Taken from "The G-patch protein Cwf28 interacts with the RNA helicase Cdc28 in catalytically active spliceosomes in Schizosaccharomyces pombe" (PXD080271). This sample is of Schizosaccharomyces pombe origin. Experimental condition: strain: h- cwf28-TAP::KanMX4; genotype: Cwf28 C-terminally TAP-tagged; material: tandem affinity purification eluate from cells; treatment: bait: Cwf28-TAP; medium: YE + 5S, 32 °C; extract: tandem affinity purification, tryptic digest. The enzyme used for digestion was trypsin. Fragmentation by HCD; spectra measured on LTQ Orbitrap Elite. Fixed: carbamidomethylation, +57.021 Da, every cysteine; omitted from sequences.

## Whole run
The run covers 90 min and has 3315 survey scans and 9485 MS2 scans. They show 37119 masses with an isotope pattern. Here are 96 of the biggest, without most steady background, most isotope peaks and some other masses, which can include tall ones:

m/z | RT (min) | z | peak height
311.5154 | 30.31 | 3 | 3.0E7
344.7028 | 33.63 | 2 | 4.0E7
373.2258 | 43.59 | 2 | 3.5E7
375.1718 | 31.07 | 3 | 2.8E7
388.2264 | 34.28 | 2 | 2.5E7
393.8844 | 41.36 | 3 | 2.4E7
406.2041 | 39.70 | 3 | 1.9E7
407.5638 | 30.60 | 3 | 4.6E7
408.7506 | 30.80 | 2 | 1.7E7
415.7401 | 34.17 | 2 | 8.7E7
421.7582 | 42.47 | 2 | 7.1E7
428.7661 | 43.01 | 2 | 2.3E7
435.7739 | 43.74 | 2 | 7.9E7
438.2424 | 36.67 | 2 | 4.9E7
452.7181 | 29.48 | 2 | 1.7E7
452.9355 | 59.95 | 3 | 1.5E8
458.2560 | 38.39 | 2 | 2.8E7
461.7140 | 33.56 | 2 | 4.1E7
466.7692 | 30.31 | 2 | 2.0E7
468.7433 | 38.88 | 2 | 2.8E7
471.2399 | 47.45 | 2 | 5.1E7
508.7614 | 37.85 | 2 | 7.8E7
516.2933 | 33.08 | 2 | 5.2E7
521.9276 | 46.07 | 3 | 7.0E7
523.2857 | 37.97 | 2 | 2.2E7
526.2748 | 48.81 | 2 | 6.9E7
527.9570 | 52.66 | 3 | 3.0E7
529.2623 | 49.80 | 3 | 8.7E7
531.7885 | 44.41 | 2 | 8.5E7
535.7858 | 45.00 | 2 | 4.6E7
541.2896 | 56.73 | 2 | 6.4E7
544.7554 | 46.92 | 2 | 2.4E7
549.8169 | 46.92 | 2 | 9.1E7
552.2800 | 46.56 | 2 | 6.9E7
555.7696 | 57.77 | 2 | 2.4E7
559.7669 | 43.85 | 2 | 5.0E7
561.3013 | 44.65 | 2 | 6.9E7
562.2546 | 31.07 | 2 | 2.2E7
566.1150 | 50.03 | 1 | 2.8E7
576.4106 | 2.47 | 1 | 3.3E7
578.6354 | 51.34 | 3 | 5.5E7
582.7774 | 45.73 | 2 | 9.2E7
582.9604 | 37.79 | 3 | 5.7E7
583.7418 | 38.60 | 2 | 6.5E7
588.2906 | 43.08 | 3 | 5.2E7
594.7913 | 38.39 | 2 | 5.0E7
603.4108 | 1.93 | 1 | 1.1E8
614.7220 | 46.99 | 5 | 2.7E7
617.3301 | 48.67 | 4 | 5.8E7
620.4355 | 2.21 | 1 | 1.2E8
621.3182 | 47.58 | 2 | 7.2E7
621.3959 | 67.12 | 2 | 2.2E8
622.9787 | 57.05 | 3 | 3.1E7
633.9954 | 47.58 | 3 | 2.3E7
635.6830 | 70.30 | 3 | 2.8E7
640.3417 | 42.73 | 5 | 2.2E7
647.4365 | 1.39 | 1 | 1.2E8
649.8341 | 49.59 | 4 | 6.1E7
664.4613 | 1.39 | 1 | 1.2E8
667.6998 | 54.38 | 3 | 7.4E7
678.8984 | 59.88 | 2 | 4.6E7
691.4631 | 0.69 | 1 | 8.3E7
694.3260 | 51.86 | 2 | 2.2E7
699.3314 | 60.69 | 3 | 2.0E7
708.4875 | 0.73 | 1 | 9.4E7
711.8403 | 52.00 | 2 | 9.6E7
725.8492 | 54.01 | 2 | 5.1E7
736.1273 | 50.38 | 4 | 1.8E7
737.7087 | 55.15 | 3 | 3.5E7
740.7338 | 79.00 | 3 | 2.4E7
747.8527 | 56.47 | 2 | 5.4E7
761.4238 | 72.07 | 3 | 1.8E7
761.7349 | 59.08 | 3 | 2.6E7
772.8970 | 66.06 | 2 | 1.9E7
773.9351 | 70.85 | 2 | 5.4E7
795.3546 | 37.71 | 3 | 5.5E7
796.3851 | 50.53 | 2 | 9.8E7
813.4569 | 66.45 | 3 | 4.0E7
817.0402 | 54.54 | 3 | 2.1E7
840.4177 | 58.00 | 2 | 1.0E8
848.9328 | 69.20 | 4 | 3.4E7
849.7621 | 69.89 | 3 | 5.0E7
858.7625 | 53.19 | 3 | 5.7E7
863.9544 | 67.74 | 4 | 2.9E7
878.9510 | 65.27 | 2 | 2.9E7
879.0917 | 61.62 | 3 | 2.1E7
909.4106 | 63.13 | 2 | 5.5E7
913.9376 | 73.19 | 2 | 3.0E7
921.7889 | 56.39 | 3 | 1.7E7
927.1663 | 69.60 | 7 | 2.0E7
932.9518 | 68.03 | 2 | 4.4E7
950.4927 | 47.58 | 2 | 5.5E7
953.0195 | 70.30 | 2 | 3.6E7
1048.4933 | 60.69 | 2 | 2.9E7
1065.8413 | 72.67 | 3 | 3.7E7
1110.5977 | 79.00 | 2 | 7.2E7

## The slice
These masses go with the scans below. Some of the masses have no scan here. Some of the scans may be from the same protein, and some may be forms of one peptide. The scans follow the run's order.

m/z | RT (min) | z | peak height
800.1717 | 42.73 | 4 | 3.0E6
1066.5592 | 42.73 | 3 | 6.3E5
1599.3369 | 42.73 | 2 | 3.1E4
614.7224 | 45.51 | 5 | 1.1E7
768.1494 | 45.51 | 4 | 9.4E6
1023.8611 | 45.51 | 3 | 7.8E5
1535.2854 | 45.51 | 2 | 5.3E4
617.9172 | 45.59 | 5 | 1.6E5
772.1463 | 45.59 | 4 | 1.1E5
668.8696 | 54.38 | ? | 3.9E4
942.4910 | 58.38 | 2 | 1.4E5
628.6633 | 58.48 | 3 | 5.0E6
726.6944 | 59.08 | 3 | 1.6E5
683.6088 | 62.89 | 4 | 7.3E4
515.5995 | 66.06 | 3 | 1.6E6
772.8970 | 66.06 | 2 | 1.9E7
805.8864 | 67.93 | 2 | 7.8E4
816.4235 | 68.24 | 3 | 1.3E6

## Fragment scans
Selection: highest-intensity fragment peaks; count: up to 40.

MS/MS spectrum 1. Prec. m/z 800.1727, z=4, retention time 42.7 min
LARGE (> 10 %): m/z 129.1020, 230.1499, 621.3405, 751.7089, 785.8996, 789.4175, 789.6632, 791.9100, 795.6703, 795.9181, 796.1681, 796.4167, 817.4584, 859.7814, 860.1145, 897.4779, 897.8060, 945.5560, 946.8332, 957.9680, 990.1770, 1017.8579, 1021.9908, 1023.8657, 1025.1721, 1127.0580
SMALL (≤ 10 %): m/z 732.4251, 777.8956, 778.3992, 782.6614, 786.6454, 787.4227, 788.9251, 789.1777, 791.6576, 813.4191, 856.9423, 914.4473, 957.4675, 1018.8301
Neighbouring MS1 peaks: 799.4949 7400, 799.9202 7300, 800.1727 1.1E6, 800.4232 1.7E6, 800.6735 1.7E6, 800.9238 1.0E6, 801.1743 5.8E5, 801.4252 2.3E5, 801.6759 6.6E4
Putative peptide: KTMFLPVKPLESNSALNSQNEHTEVQKK
Confidence: fairly high
Other candidates: nothing close
Source protein: Pre-mRNA-splicing factor cwf28 (cwf28, O43031)
Annotation: 796.4167 parent-17(4+)+2i; 796.1681 parent-17(4+)+i; 795.9181 parent-17(4+); 129.1020 y1-18; 860.1145 y23(3+)+i; 751.7089 y20(3+); 795.6703 parent-18(4+); 1023.8657 y27(3+); 859.7814 y23(3+); 621.3405 b5; 1127.0580 y20(2+); 897.8060 y24(3+)+i; 990.1770 y26(3+); 817.4584 b7; 957.9680 y17(2+)+i; 945.5560 b8; 230.1499 b2; 897.4779 y24(3+); 1021.9908 y18(2+); 1017.8579 b27(3+); 778.3992 y13(2+)+i; 957.4675 y17(2+); 856.9423 y15(2+); 813.4191 y14(2+); 777.8956 y13(2+); 732.4251 y6

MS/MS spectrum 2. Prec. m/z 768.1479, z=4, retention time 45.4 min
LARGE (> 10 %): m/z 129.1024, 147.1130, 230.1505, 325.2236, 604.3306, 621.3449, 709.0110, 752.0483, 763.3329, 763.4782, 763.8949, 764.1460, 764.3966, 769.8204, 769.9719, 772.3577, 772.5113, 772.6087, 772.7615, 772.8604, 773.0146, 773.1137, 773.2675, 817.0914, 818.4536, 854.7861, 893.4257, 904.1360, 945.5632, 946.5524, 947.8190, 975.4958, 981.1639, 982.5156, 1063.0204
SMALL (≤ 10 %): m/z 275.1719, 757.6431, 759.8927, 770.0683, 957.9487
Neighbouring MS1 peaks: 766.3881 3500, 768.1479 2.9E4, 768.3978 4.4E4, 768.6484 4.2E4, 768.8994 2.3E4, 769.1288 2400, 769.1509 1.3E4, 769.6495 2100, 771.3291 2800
Relative to scan 1, this peptide measures about 128.10 Da lighter. Shared peaks include scan 1's b2, b5 and b8. Shifted by that mass, divided by the ion's charge: scan 1's y6 to 604.3306 (y5 here), y17(2+) to 893.4257 (y16(2+) here), y18(2+) to 957.9487 (y17(2+) here), y20(2+) to 1063.0204 (y19(2+) here), y20(3+) to 709.0110 (y19(3+) here).
Putative peptide: KTMFLPVKPLESNSALNSQNEHTEVQK
Confidence: fairly high
Other candidates: nothing close
Source protein: Pre-mRNA-splicing factor cwf28 (cwf28, O43031)
Annotation: 129.1024 y1-18; 764.1460 parent-17(4+)+i; 764.3966 parent-17(4+)+2i; 763.8949 parent-17(4+); 709.0110 y19(3+); 621.3449 b5; 817.0914 y22(3+); 1063.0204 y19(2+); 981.1639 y26(3+); 945.5632 b8; 147.1130 y1; 893.4257 y16(2+); 230.1505 b2; 854.7861 y23(3+); 325.2236 internal-PVK; 604.3306 y5; 957.9487 y17(2+); 275.1719 y2

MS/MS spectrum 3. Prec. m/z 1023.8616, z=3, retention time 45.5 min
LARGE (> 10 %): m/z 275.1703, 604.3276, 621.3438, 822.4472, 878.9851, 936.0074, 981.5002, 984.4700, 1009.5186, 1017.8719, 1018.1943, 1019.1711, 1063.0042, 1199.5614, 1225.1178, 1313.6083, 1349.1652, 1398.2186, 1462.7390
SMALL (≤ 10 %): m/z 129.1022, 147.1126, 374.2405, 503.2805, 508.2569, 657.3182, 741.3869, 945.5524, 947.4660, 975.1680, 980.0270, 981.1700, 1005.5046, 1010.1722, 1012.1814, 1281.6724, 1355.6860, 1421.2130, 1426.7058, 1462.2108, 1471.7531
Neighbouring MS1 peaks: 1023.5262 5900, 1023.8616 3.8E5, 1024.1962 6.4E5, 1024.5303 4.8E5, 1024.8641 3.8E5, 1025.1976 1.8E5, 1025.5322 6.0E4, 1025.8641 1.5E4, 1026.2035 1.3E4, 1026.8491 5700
The same neutral mass as scan 2, at another charge and at about the same time. Shared peaks include scan 2's b5, b8, y1, y2, y5 and y19(2+).
Putative peptide: KTMFLPVKPLESNSALNSQNEHTEVQK
Confidence: high
Other candidates: nothing close
Source protein: Pre-mRNA-splicing factor cwf28 (cwf28, O43031)
Annotation: 1018.1943 parent-17(3+); 1225.1178 y22(2+); 621.3438 b5; 1313.6083 y11; 878.9851 b16(2+); 1063.0042 y19(2+); 275.1703 y2; 1398.2186 b25(2+); 604.3276 y5; 822.4472 b15(2+); 1199.5614 y10; 936.0074 b17(2+); 984.4700 y8; 1462.7390 y26-17(2+); 1281.6724 y23(2+); 945.5524 b8; 129.1022 y1-18; 1426.7058 y12; 374.2405 y3; 741.3869 y6; 1462.2108 b26(2+); 508.2569 b4; 147.1126 y1; 503.2805 y4

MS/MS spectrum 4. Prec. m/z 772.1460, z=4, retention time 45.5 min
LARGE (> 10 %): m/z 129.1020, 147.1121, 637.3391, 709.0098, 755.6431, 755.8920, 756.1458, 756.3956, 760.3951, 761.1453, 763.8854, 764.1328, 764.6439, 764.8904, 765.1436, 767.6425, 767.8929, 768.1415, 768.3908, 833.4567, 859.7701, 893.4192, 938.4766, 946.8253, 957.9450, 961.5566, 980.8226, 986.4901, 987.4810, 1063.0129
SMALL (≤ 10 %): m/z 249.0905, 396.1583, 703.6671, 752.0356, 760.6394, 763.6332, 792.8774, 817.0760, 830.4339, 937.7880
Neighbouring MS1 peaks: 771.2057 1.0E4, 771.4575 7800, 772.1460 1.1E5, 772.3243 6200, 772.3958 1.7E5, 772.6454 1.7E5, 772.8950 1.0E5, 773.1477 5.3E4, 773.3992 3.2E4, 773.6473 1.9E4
Against scan 3, the neutral mass is about 15.99 Da heavier. The peaks in common include scan 3's y1 and y19(2+). Moved by the same mass, divided by the ion's charge: scan 3's b5 to 637.3391, b8 to 961.5566, b15(2+) to 830.4339.
Putative peptide: KTM(ox)FLPVKPLESNSALNSQNEHTEVQK
Confidence: fairly high
Other candidates: nothing close
Source protein: Pre-mRNA-splicing factor cwf28 (cwf28, O43031)
Annotation: 768.1415 parent-17(4+)+i; 768.3908 parent-17(4+)+2i; 767.8929 parent-17(4+); 709.0098 y19(3+); 129.1020 y1-18; 756.1458 parent-64(4+); 756.3956 parent-64(4+)+i; 767.6425 parent-18(4+); 1063.0129 y19(2+); 833.4567 b7; 986.4901 y26(3+); 961.5566 b8; 637.3391 b5; 957.9450 y17(2+); 893.4192 y16(2+); 147.1121 y1; 396.1583 internal-TM(ox)F; 817.0760 y22(3+); 792.8774 y14(2+); 937.7880 b25(3+); 830.4339 b15(2+)

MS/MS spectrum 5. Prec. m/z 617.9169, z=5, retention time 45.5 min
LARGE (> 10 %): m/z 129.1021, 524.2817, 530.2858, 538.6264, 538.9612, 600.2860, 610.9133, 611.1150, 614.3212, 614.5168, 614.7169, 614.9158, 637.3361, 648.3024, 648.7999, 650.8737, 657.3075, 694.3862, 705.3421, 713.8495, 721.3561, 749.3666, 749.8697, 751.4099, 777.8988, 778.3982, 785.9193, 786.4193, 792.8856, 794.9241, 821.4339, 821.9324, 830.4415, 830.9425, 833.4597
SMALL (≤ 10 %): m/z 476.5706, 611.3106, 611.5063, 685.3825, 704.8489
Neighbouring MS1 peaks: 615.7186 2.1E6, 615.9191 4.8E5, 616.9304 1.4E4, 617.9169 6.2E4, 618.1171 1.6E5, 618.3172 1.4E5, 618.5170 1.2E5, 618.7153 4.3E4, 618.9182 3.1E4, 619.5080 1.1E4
Same neutral mass as scan 4, at another charge and at about the same time. Shared peaks include that scan's b5, b7, b15(2+) and y14(2+).
Putative peptide: KTM(ox)FLPVKPLESNSALNSQNEHTEVQK
Confidence: fairly high
Other candidates: nothing close
Source protein: Pre-mRNA-splicing factor cwf28 (cwf28, O43031)
Annotation: 657.3075 y11(2+); 713.8495 y12(2+); 600.2860 y10(2+); 637.3361 b5; 614.7169 parent-17(5+)+i; 830.9425 b15(2+)+i; 614.5168 parent-17(5+); 751.4099 b13(2+); 786.4193 b14-18(2+)+i; 749.8697 y13(2+)+i; 785.9193 b14-18(2+); 749.3666 y13(2+); 821.9324 b15-17(2+); 648.7999 y11-17(2+); 614.9158 parent-17(5+)+2i; 794.9241 b14(2+); 705.3421 y12-17(2+); 830.4415 b15(2+); 129.1021 y1-18; 792.8856 y14(2+); 648.3024 y11-18(2+); 530.2858 b14(3+); 614.3212 parent-18(5+); 650.8737 b11(2+); 821.4339 b15-18(2+); 694.3862 b12(2+); 833.4597 b7; 685.3825 b12-18(2+); 704.8489 y12-18(2+)

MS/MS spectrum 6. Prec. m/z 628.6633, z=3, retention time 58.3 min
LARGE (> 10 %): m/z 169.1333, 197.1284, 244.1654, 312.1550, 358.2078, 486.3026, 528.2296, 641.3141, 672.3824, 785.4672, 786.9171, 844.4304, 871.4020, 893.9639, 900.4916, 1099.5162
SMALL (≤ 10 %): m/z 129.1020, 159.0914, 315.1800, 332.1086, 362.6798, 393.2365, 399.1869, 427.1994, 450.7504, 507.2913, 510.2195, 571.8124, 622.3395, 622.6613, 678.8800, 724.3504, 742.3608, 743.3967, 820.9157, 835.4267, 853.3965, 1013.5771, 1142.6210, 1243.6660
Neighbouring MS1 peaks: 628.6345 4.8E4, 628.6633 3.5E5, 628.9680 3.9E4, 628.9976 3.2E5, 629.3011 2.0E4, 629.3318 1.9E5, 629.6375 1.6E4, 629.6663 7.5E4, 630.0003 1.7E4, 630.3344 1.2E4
Putative peptide: PVDSELTELDIWKNPK
Confidence: high
Other candidates: nothing close
Source protein: Pre-mRNA-splicing factor cwf28 (cwf28, O43031)
Annotation: 844.4304 y14(2+); 169.1333 a2; 893.9639 y15(2+); 197.1284 b2; 672.3824 y5; 900.4916 y7; 786.9171 y13(2+); 244.1654 y2; 312.1550 b3; 871.4020 b8; 528.2296 b5; 1099.5162 b10; 358.2078 y3; 641.3141 b6; 486.3026 y4; 785.4672 y6; 507.2913 y8(2+); 622.3395 y10(2+); 678.8800 y11(2+); 1013.5771 y8; 622.6613 parent-18(3+); 1243.6660 y10; 1142.6210 y9; 393.2365 y6(2+); 159.0914 imm(W); 724.3504 b7-18; 743.3967 y12(2+); 835.4267 y14-18(2+); 129.1020 y1-18; 742.3608 b7; 450.7504 y7(2+); 332.1086 internal-DSE; 853.3965 b8-18; 571.8124 y9(2+); 399.1869 b4; 510.2195 b5-18; 820.9157 b14(2+); 315.1800 internal-WK

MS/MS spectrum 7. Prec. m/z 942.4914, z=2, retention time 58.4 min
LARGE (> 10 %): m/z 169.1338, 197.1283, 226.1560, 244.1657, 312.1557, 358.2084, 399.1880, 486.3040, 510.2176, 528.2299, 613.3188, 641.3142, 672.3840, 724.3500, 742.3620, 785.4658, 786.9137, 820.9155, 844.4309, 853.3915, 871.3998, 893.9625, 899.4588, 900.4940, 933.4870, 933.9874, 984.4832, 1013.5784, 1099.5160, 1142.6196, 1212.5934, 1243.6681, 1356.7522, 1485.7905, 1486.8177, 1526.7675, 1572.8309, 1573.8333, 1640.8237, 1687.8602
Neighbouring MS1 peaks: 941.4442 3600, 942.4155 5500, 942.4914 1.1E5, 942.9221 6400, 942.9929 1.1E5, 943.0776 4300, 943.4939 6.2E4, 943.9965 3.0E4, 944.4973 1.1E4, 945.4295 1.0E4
Same neutral mass as scan 6, in a different charge state and at about the same time. Recurring here: scan 6's y6, y7, y8, y9, y10, y13(2+), y14(2+) and y15(2+).
Putative peptide: PVDSELTELDIWKNPK
Confidence: high
Other candidates: nothing close
Source protein: Pre-mRNA-splicing factor cwf28 (cwf28, O43031)
Annotation: 1243.6681 y10; 933.9874 parent-18(2+)+i; 244.1657 y2; 358.2084 y3; 528.2299 b5; 933.4870 parent-18(2+); 844.4309 y14(2+); 641.3142 b6; 312.1557 b3; 1356.7522 y11; 1142.6196 y9; 1013.5784 y8; 900.4940 y7; 169.1338 a2; 1099.5160 b10; 672.3840 y5; 785.4658 y6; 1640.8237 b14; 1687.8602 y14; 486.3040 y4; 871.3998 b8; 742.3620 b7; 197.1283 b2; 786.9137 y13(2+); 510.2176 b5-18; 893.9625 y15(2+); 399.1880 b4; 1212.5934 b11; 1573.8333 y13+i; 984.4832 b9; 1572.8309 y13; 1485.7905 y12; 613.3188 a6; 853.3915 b8-18; 820.9155 b14(2+); 1526.7675 b13; 724.3500 b7-18; 226.1560 y2-18

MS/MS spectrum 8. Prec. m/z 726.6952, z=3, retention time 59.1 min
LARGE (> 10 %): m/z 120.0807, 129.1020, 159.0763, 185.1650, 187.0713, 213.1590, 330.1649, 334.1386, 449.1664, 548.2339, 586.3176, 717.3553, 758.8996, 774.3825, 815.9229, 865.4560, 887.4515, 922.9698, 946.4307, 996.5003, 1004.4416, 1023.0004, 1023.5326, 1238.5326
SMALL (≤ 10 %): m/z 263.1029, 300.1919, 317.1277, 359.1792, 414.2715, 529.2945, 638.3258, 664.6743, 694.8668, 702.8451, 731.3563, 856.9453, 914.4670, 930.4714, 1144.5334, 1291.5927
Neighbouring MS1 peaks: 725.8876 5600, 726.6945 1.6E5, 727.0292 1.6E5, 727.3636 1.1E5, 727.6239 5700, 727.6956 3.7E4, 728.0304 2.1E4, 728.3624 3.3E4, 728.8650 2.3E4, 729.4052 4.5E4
Putative peptide: DAFDVNQRPTFLGMGAKPVD
Confidence: high
Other candidates: nothing close
Source protein: Pre-mRNA-splicing factor cwf28 (cwf28, O43031)
Annotation: 922.9698 y17(2+); 815.9229 y15(2+); 120.0807 imm(F); 774.3825 y8; 996.5003 y18(2+); 865.4560 y16(2+); 449.1664 b4; 187.0713 b2; 159.0763 a2; 586.3176 y6; 330.1649 y3; 334.1386 b3; 717.3553 y7; 758.8996 y14(2+); 1023.0004 b19(2+); 887.4515 y9; 548.2339 b5; 946.4307 b8; 731.3563 b13(2+); 694.8668 y13(2+); 1144.5334 b10; 702.8451 b12(2+); 1291.5927 b11; 317.1277 internal-GMGA; 914.4670 y17-17(2+); 664.6743 y18(3+); 263.1029 internal-FD; 529.2945 y5; 359.1792 y7(2+); 856.9453 y16-17(2+)

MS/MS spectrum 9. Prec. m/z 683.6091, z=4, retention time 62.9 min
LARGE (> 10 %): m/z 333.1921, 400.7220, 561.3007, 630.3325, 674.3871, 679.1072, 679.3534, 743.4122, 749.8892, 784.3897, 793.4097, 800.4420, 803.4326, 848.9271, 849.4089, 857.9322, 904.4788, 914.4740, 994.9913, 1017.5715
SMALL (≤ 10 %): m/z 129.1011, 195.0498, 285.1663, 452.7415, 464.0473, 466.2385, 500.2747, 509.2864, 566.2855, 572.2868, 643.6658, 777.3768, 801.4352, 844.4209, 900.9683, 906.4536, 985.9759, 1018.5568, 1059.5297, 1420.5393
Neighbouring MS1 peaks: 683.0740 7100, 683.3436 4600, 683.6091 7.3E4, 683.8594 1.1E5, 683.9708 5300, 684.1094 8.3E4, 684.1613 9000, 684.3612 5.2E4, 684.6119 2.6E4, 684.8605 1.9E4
Putative peptide: QRPTFLGMGAKPVDSELTELDIWK
Confidence: high
Other candidates: nothing close
Source protein: Pre-mRNA-splicing factor cwf28 (cwf28, O43031)
Annotation: 857.9322 b16(2+); 904.4788 y7; 679.3534 parent-17(4+); 679.1072 parent-18(4+); 803.4326 y6; 674.3871 y5; 630.3325 b5; 914.4740 b17(2+); 793.4097 b15(2+); 848.9271 b16-18(2+); 800.4420 b7; 333.1921 y2; 1017.5715 y8; 561.3007 y4; 743.4122 b6; 749.8892 b14(2+); 849.4089 b16-17(2+); 994.9913 y18(2+); 400.7220 b7(2+); 643.6658 b18(3+); 509.2864 y8(2+); 900.9683 y16(2+); 1059.5297 b10; 500.2747 b14(3+); 452.7415 y7(2+); 285.1663 b2; 572.2868 b16(3+); 129.1011 y1-18; 466.2385 b8(2+)

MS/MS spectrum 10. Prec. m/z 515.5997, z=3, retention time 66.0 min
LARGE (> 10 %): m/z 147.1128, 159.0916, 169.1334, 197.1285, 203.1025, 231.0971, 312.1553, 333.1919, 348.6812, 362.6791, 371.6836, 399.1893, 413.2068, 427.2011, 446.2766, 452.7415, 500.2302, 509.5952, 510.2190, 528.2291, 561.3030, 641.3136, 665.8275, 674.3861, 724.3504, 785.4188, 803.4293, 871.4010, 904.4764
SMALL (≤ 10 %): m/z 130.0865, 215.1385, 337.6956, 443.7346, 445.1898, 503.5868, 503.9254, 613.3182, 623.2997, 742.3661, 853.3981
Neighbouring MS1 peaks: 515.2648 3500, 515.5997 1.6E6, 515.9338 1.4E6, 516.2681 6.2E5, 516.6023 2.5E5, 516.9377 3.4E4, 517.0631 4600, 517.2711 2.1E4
Compared with scan 6, this peptide measures about 339.19 Da lighter. The peaks in common include scan 6's b2, b3, b4, b5, b6, b7 and b8. Shifted by that mass: that scan's y4 to 147.1128 (y1 here), y5 to 333.1919 (y2 here), y6 to 446.2766 (y3 here), y7 to 561.3030 (y4 here), y8 to 674.3861 (y5 here).
Putative peptide: PVDSELTELDIWK
Confidence: high
Other candidates: nothing close
Source protein: Pre-mRNA-splicing factor cwf28 (cwf28, O43031)
Annotation: 528.2291 b5; 803.4293 y6; 674.3861 y5; 509.5952 parent-18(3+); 904.4764 y7; 561.3030 y4; 333.1919 y2; 641.3136 b6; 510.2190 b5-18; 312.1553 b3; 724.3504 b7-18; 169.1334 a2; 446.2766 y3; 159.0916 imm(W); 231.0971 internal-TE; 197.1285 b2; 147.1128 y1; 203.1025 internal-TE-28; 785.4188 y6-18; 452.7415 y7(2+); 399.1893 b4; 871.4010 b8; 665.8275 y11-18(2+); 613.3182 a6; 853.3981 b8-18; 742.3661 b7; 443.7346 y7-18(2+); 130.0865 y1-17; 623.2997 b6-18; 445.1898 internal-DSEL; 215.1385 internal-LT; 337.6956 y5(2+)

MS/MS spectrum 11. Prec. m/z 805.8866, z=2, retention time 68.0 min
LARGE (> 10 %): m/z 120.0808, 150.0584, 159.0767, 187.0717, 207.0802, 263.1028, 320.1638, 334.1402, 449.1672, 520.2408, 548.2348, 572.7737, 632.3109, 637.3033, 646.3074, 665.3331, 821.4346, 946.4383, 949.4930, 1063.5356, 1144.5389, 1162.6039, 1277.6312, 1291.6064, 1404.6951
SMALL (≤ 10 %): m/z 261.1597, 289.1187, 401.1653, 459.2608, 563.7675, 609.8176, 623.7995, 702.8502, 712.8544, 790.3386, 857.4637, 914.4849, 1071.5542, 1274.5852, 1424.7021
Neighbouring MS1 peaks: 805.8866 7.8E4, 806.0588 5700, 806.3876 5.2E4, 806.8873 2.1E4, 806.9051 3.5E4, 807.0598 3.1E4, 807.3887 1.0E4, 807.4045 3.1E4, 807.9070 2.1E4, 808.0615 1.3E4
Relative to scan 8, the neutral mass is about 567.31 Da lighter. Recurring here: scan 8's b2, b3, b4, b5, b8, b10, b11 and b12(2+). Moved by the same mass, divided by the ion's charge: scan 8's y8 to 207.0802 (y2 here), y18(2+) to 712.8544 (y12(2+) here).
Putative peptide: DAFDVNQRPTFLGM
Confidence: high
Other candidates: nothing close
Source protein: Pre-mRNA-splicing factor cwf28 (cwf28, O43031)
Annotation: 1063.5356 y9; 449.1672 b4; 120.0808 imm(F); 946.4383 b8; 1291.6064 b11; 1277.6312 y11; 207.0802 y2; 187.0717 b2; 334.1402 b3; 821.4346 y7; 665.3331 y6; 1162.6039 y10; 548.2348 b5; 320.1638 y3; 159.0767 a2; 949.4930 y8; 150.0584 y1; 1404.6951 b12; 646.3074 b11(2+); 1144.5389 b10; 263.1028 internal-FD; 637.3033 b11-18(2+); 520.2408 a5; 572.7737 b10(2+); 702.8502 b12(2+); 261.1597 internal-FL; 790.3386 b7; 712.8544 y12(2+); 1274.5852 b11-17; 563.7675 b10-18(2+); 1424.7021 y12; 459.2608 internal-PTFL

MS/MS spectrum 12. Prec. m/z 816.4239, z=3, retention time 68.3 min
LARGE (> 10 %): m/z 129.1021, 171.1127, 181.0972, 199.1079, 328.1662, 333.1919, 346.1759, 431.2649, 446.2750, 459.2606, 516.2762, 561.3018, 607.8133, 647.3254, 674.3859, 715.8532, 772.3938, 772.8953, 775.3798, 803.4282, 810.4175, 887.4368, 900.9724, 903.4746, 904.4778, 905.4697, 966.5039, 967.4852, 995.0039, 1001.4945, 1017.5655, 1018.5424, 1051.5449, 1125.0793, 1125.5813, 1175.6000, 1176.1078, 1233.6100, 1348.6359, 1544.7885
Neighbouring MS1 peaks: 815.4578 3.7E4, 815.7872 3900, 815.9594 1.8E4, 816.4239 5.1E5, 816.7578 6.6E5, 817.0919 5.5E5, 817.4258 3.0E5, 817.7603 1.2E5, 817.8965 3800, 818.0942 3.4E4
Against scan 9, the neutral mass is about 284.16 Da lighter. The peaks in common include scan 9's y2, y4, y5, y6, y7, y8, y16(2+) and y18(2+). Shifted by that mass, divided by the ion's charge: that scan's b5 to 346.1759 (b3 here), b6 to 459.2606 (b4 here), b7 to 516.2762 (b5 here), b10 to 775.3798 (b8 here), b14(2+) to 607.8133 (b12(2+) here).
Putative peptide: PTFLGMGAKPVDSELTELDIWK
Confidence: high
Other candidates: nothing close
Source protein: Pre-mRNA-splicing factor cwf28 (cwf28, O43031)
Annotation: 995.0039 y18(2+); 1125.5813 y20(2+)+i; 346.1759 b3; 904.4778 y7; 199.1079 b2; 1125.0793 y20(2+); 1051.5449 y19(2+); 1176.1078 y21(2+)+i; 772.8953 y13(2+); 171.1127 a2; 459.2606 b4; 328.1662 b3-18; 900.9724 y16(2+); 1544.7885 y13; 129.1021 y1-18; 810.4175 parent-18(3+); 333.1919 y2; 1017.5655 y8; 1175.6000 y21(2+); 431.2649 a4; 715.8532 b14(2+); 803.4282 y6; 772.3938 b15(2+); 674.3859 y5; 647.3254 b6; 1001.4945 b19(2+); 561.3018 y4; 775.3798 b8; 181.0972 b2-18; 903.4746 b9; 887.4368 b17(2+); 607.8133 b12(2+); 446.2750 y3; 516.2762 b5

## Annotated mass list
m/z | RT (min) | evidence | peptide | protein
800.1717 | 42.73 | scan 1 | KTMFLPVKPLESNSALNSQNEHTEVQKK | cwf28
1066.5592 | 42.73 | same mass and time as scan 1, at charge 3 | KTMFLPVKPLESNSALNSQNEHTEVQKK | cwf28
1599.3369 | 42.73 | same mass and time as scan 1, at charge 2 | KTMFLPVKPLESNSALNSQNEHTEVQKK | cwf28
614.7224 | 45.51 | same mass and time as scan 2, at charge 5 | KTMFLPVKPLESNSALNSQNEHTEVQK | cwf28
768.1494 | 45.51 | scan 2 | KTMFLPVKPLESNSALNSQNEHTEVQK | cwf28
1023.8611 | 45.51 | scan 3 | KTMFLPVKPLESNSALNSQNEHTEVQK | cwf28
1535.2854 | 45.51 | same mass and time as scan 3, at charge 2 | KTMFLPVKPLESNSALNSQNEHTEVQK | cwf28
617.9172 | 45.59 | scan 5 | KTM(ox)FLPVKPLESNSALNSQNEHTEVQK | cwf28
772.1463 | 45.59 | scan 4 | KTM(ox)FLPVKPLESNSALNSQNEHTEVQK | cwf28
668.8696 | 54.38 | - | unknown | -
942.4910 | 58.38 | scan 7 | PVDSELTELDIWKNPK | cwf28
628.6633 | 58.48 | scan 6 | PVDSELTELDIWKNPK | cwf28
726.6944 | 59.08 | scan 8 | DAFDVNQRPTFLGMGAKPVD | cwf28
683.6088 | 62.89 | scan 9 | QRPTFLGMGAKPVDSELTELDIWK | cwf28
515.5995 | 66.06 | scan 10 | PVDSELTELDIWK | cwf28
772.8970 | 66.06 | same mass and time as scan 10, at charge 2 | PVDSELTELDIWK | cwf28
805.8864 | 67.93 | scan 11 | DAFDVNQRPTFLGM | cwf28
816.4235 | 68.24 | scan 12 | PTFLGMGAKPVDSELTELDIWK | cwf28

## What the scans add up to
- Scans 1, 2, 3, 4, 5, 6, 7, 8, 9, 10, 11 and 12: 8 peptides of Pre-mRNA-splicing factor cwf28 (cwf28, O43031). These scans cover residues 214-274 of its 381 residues.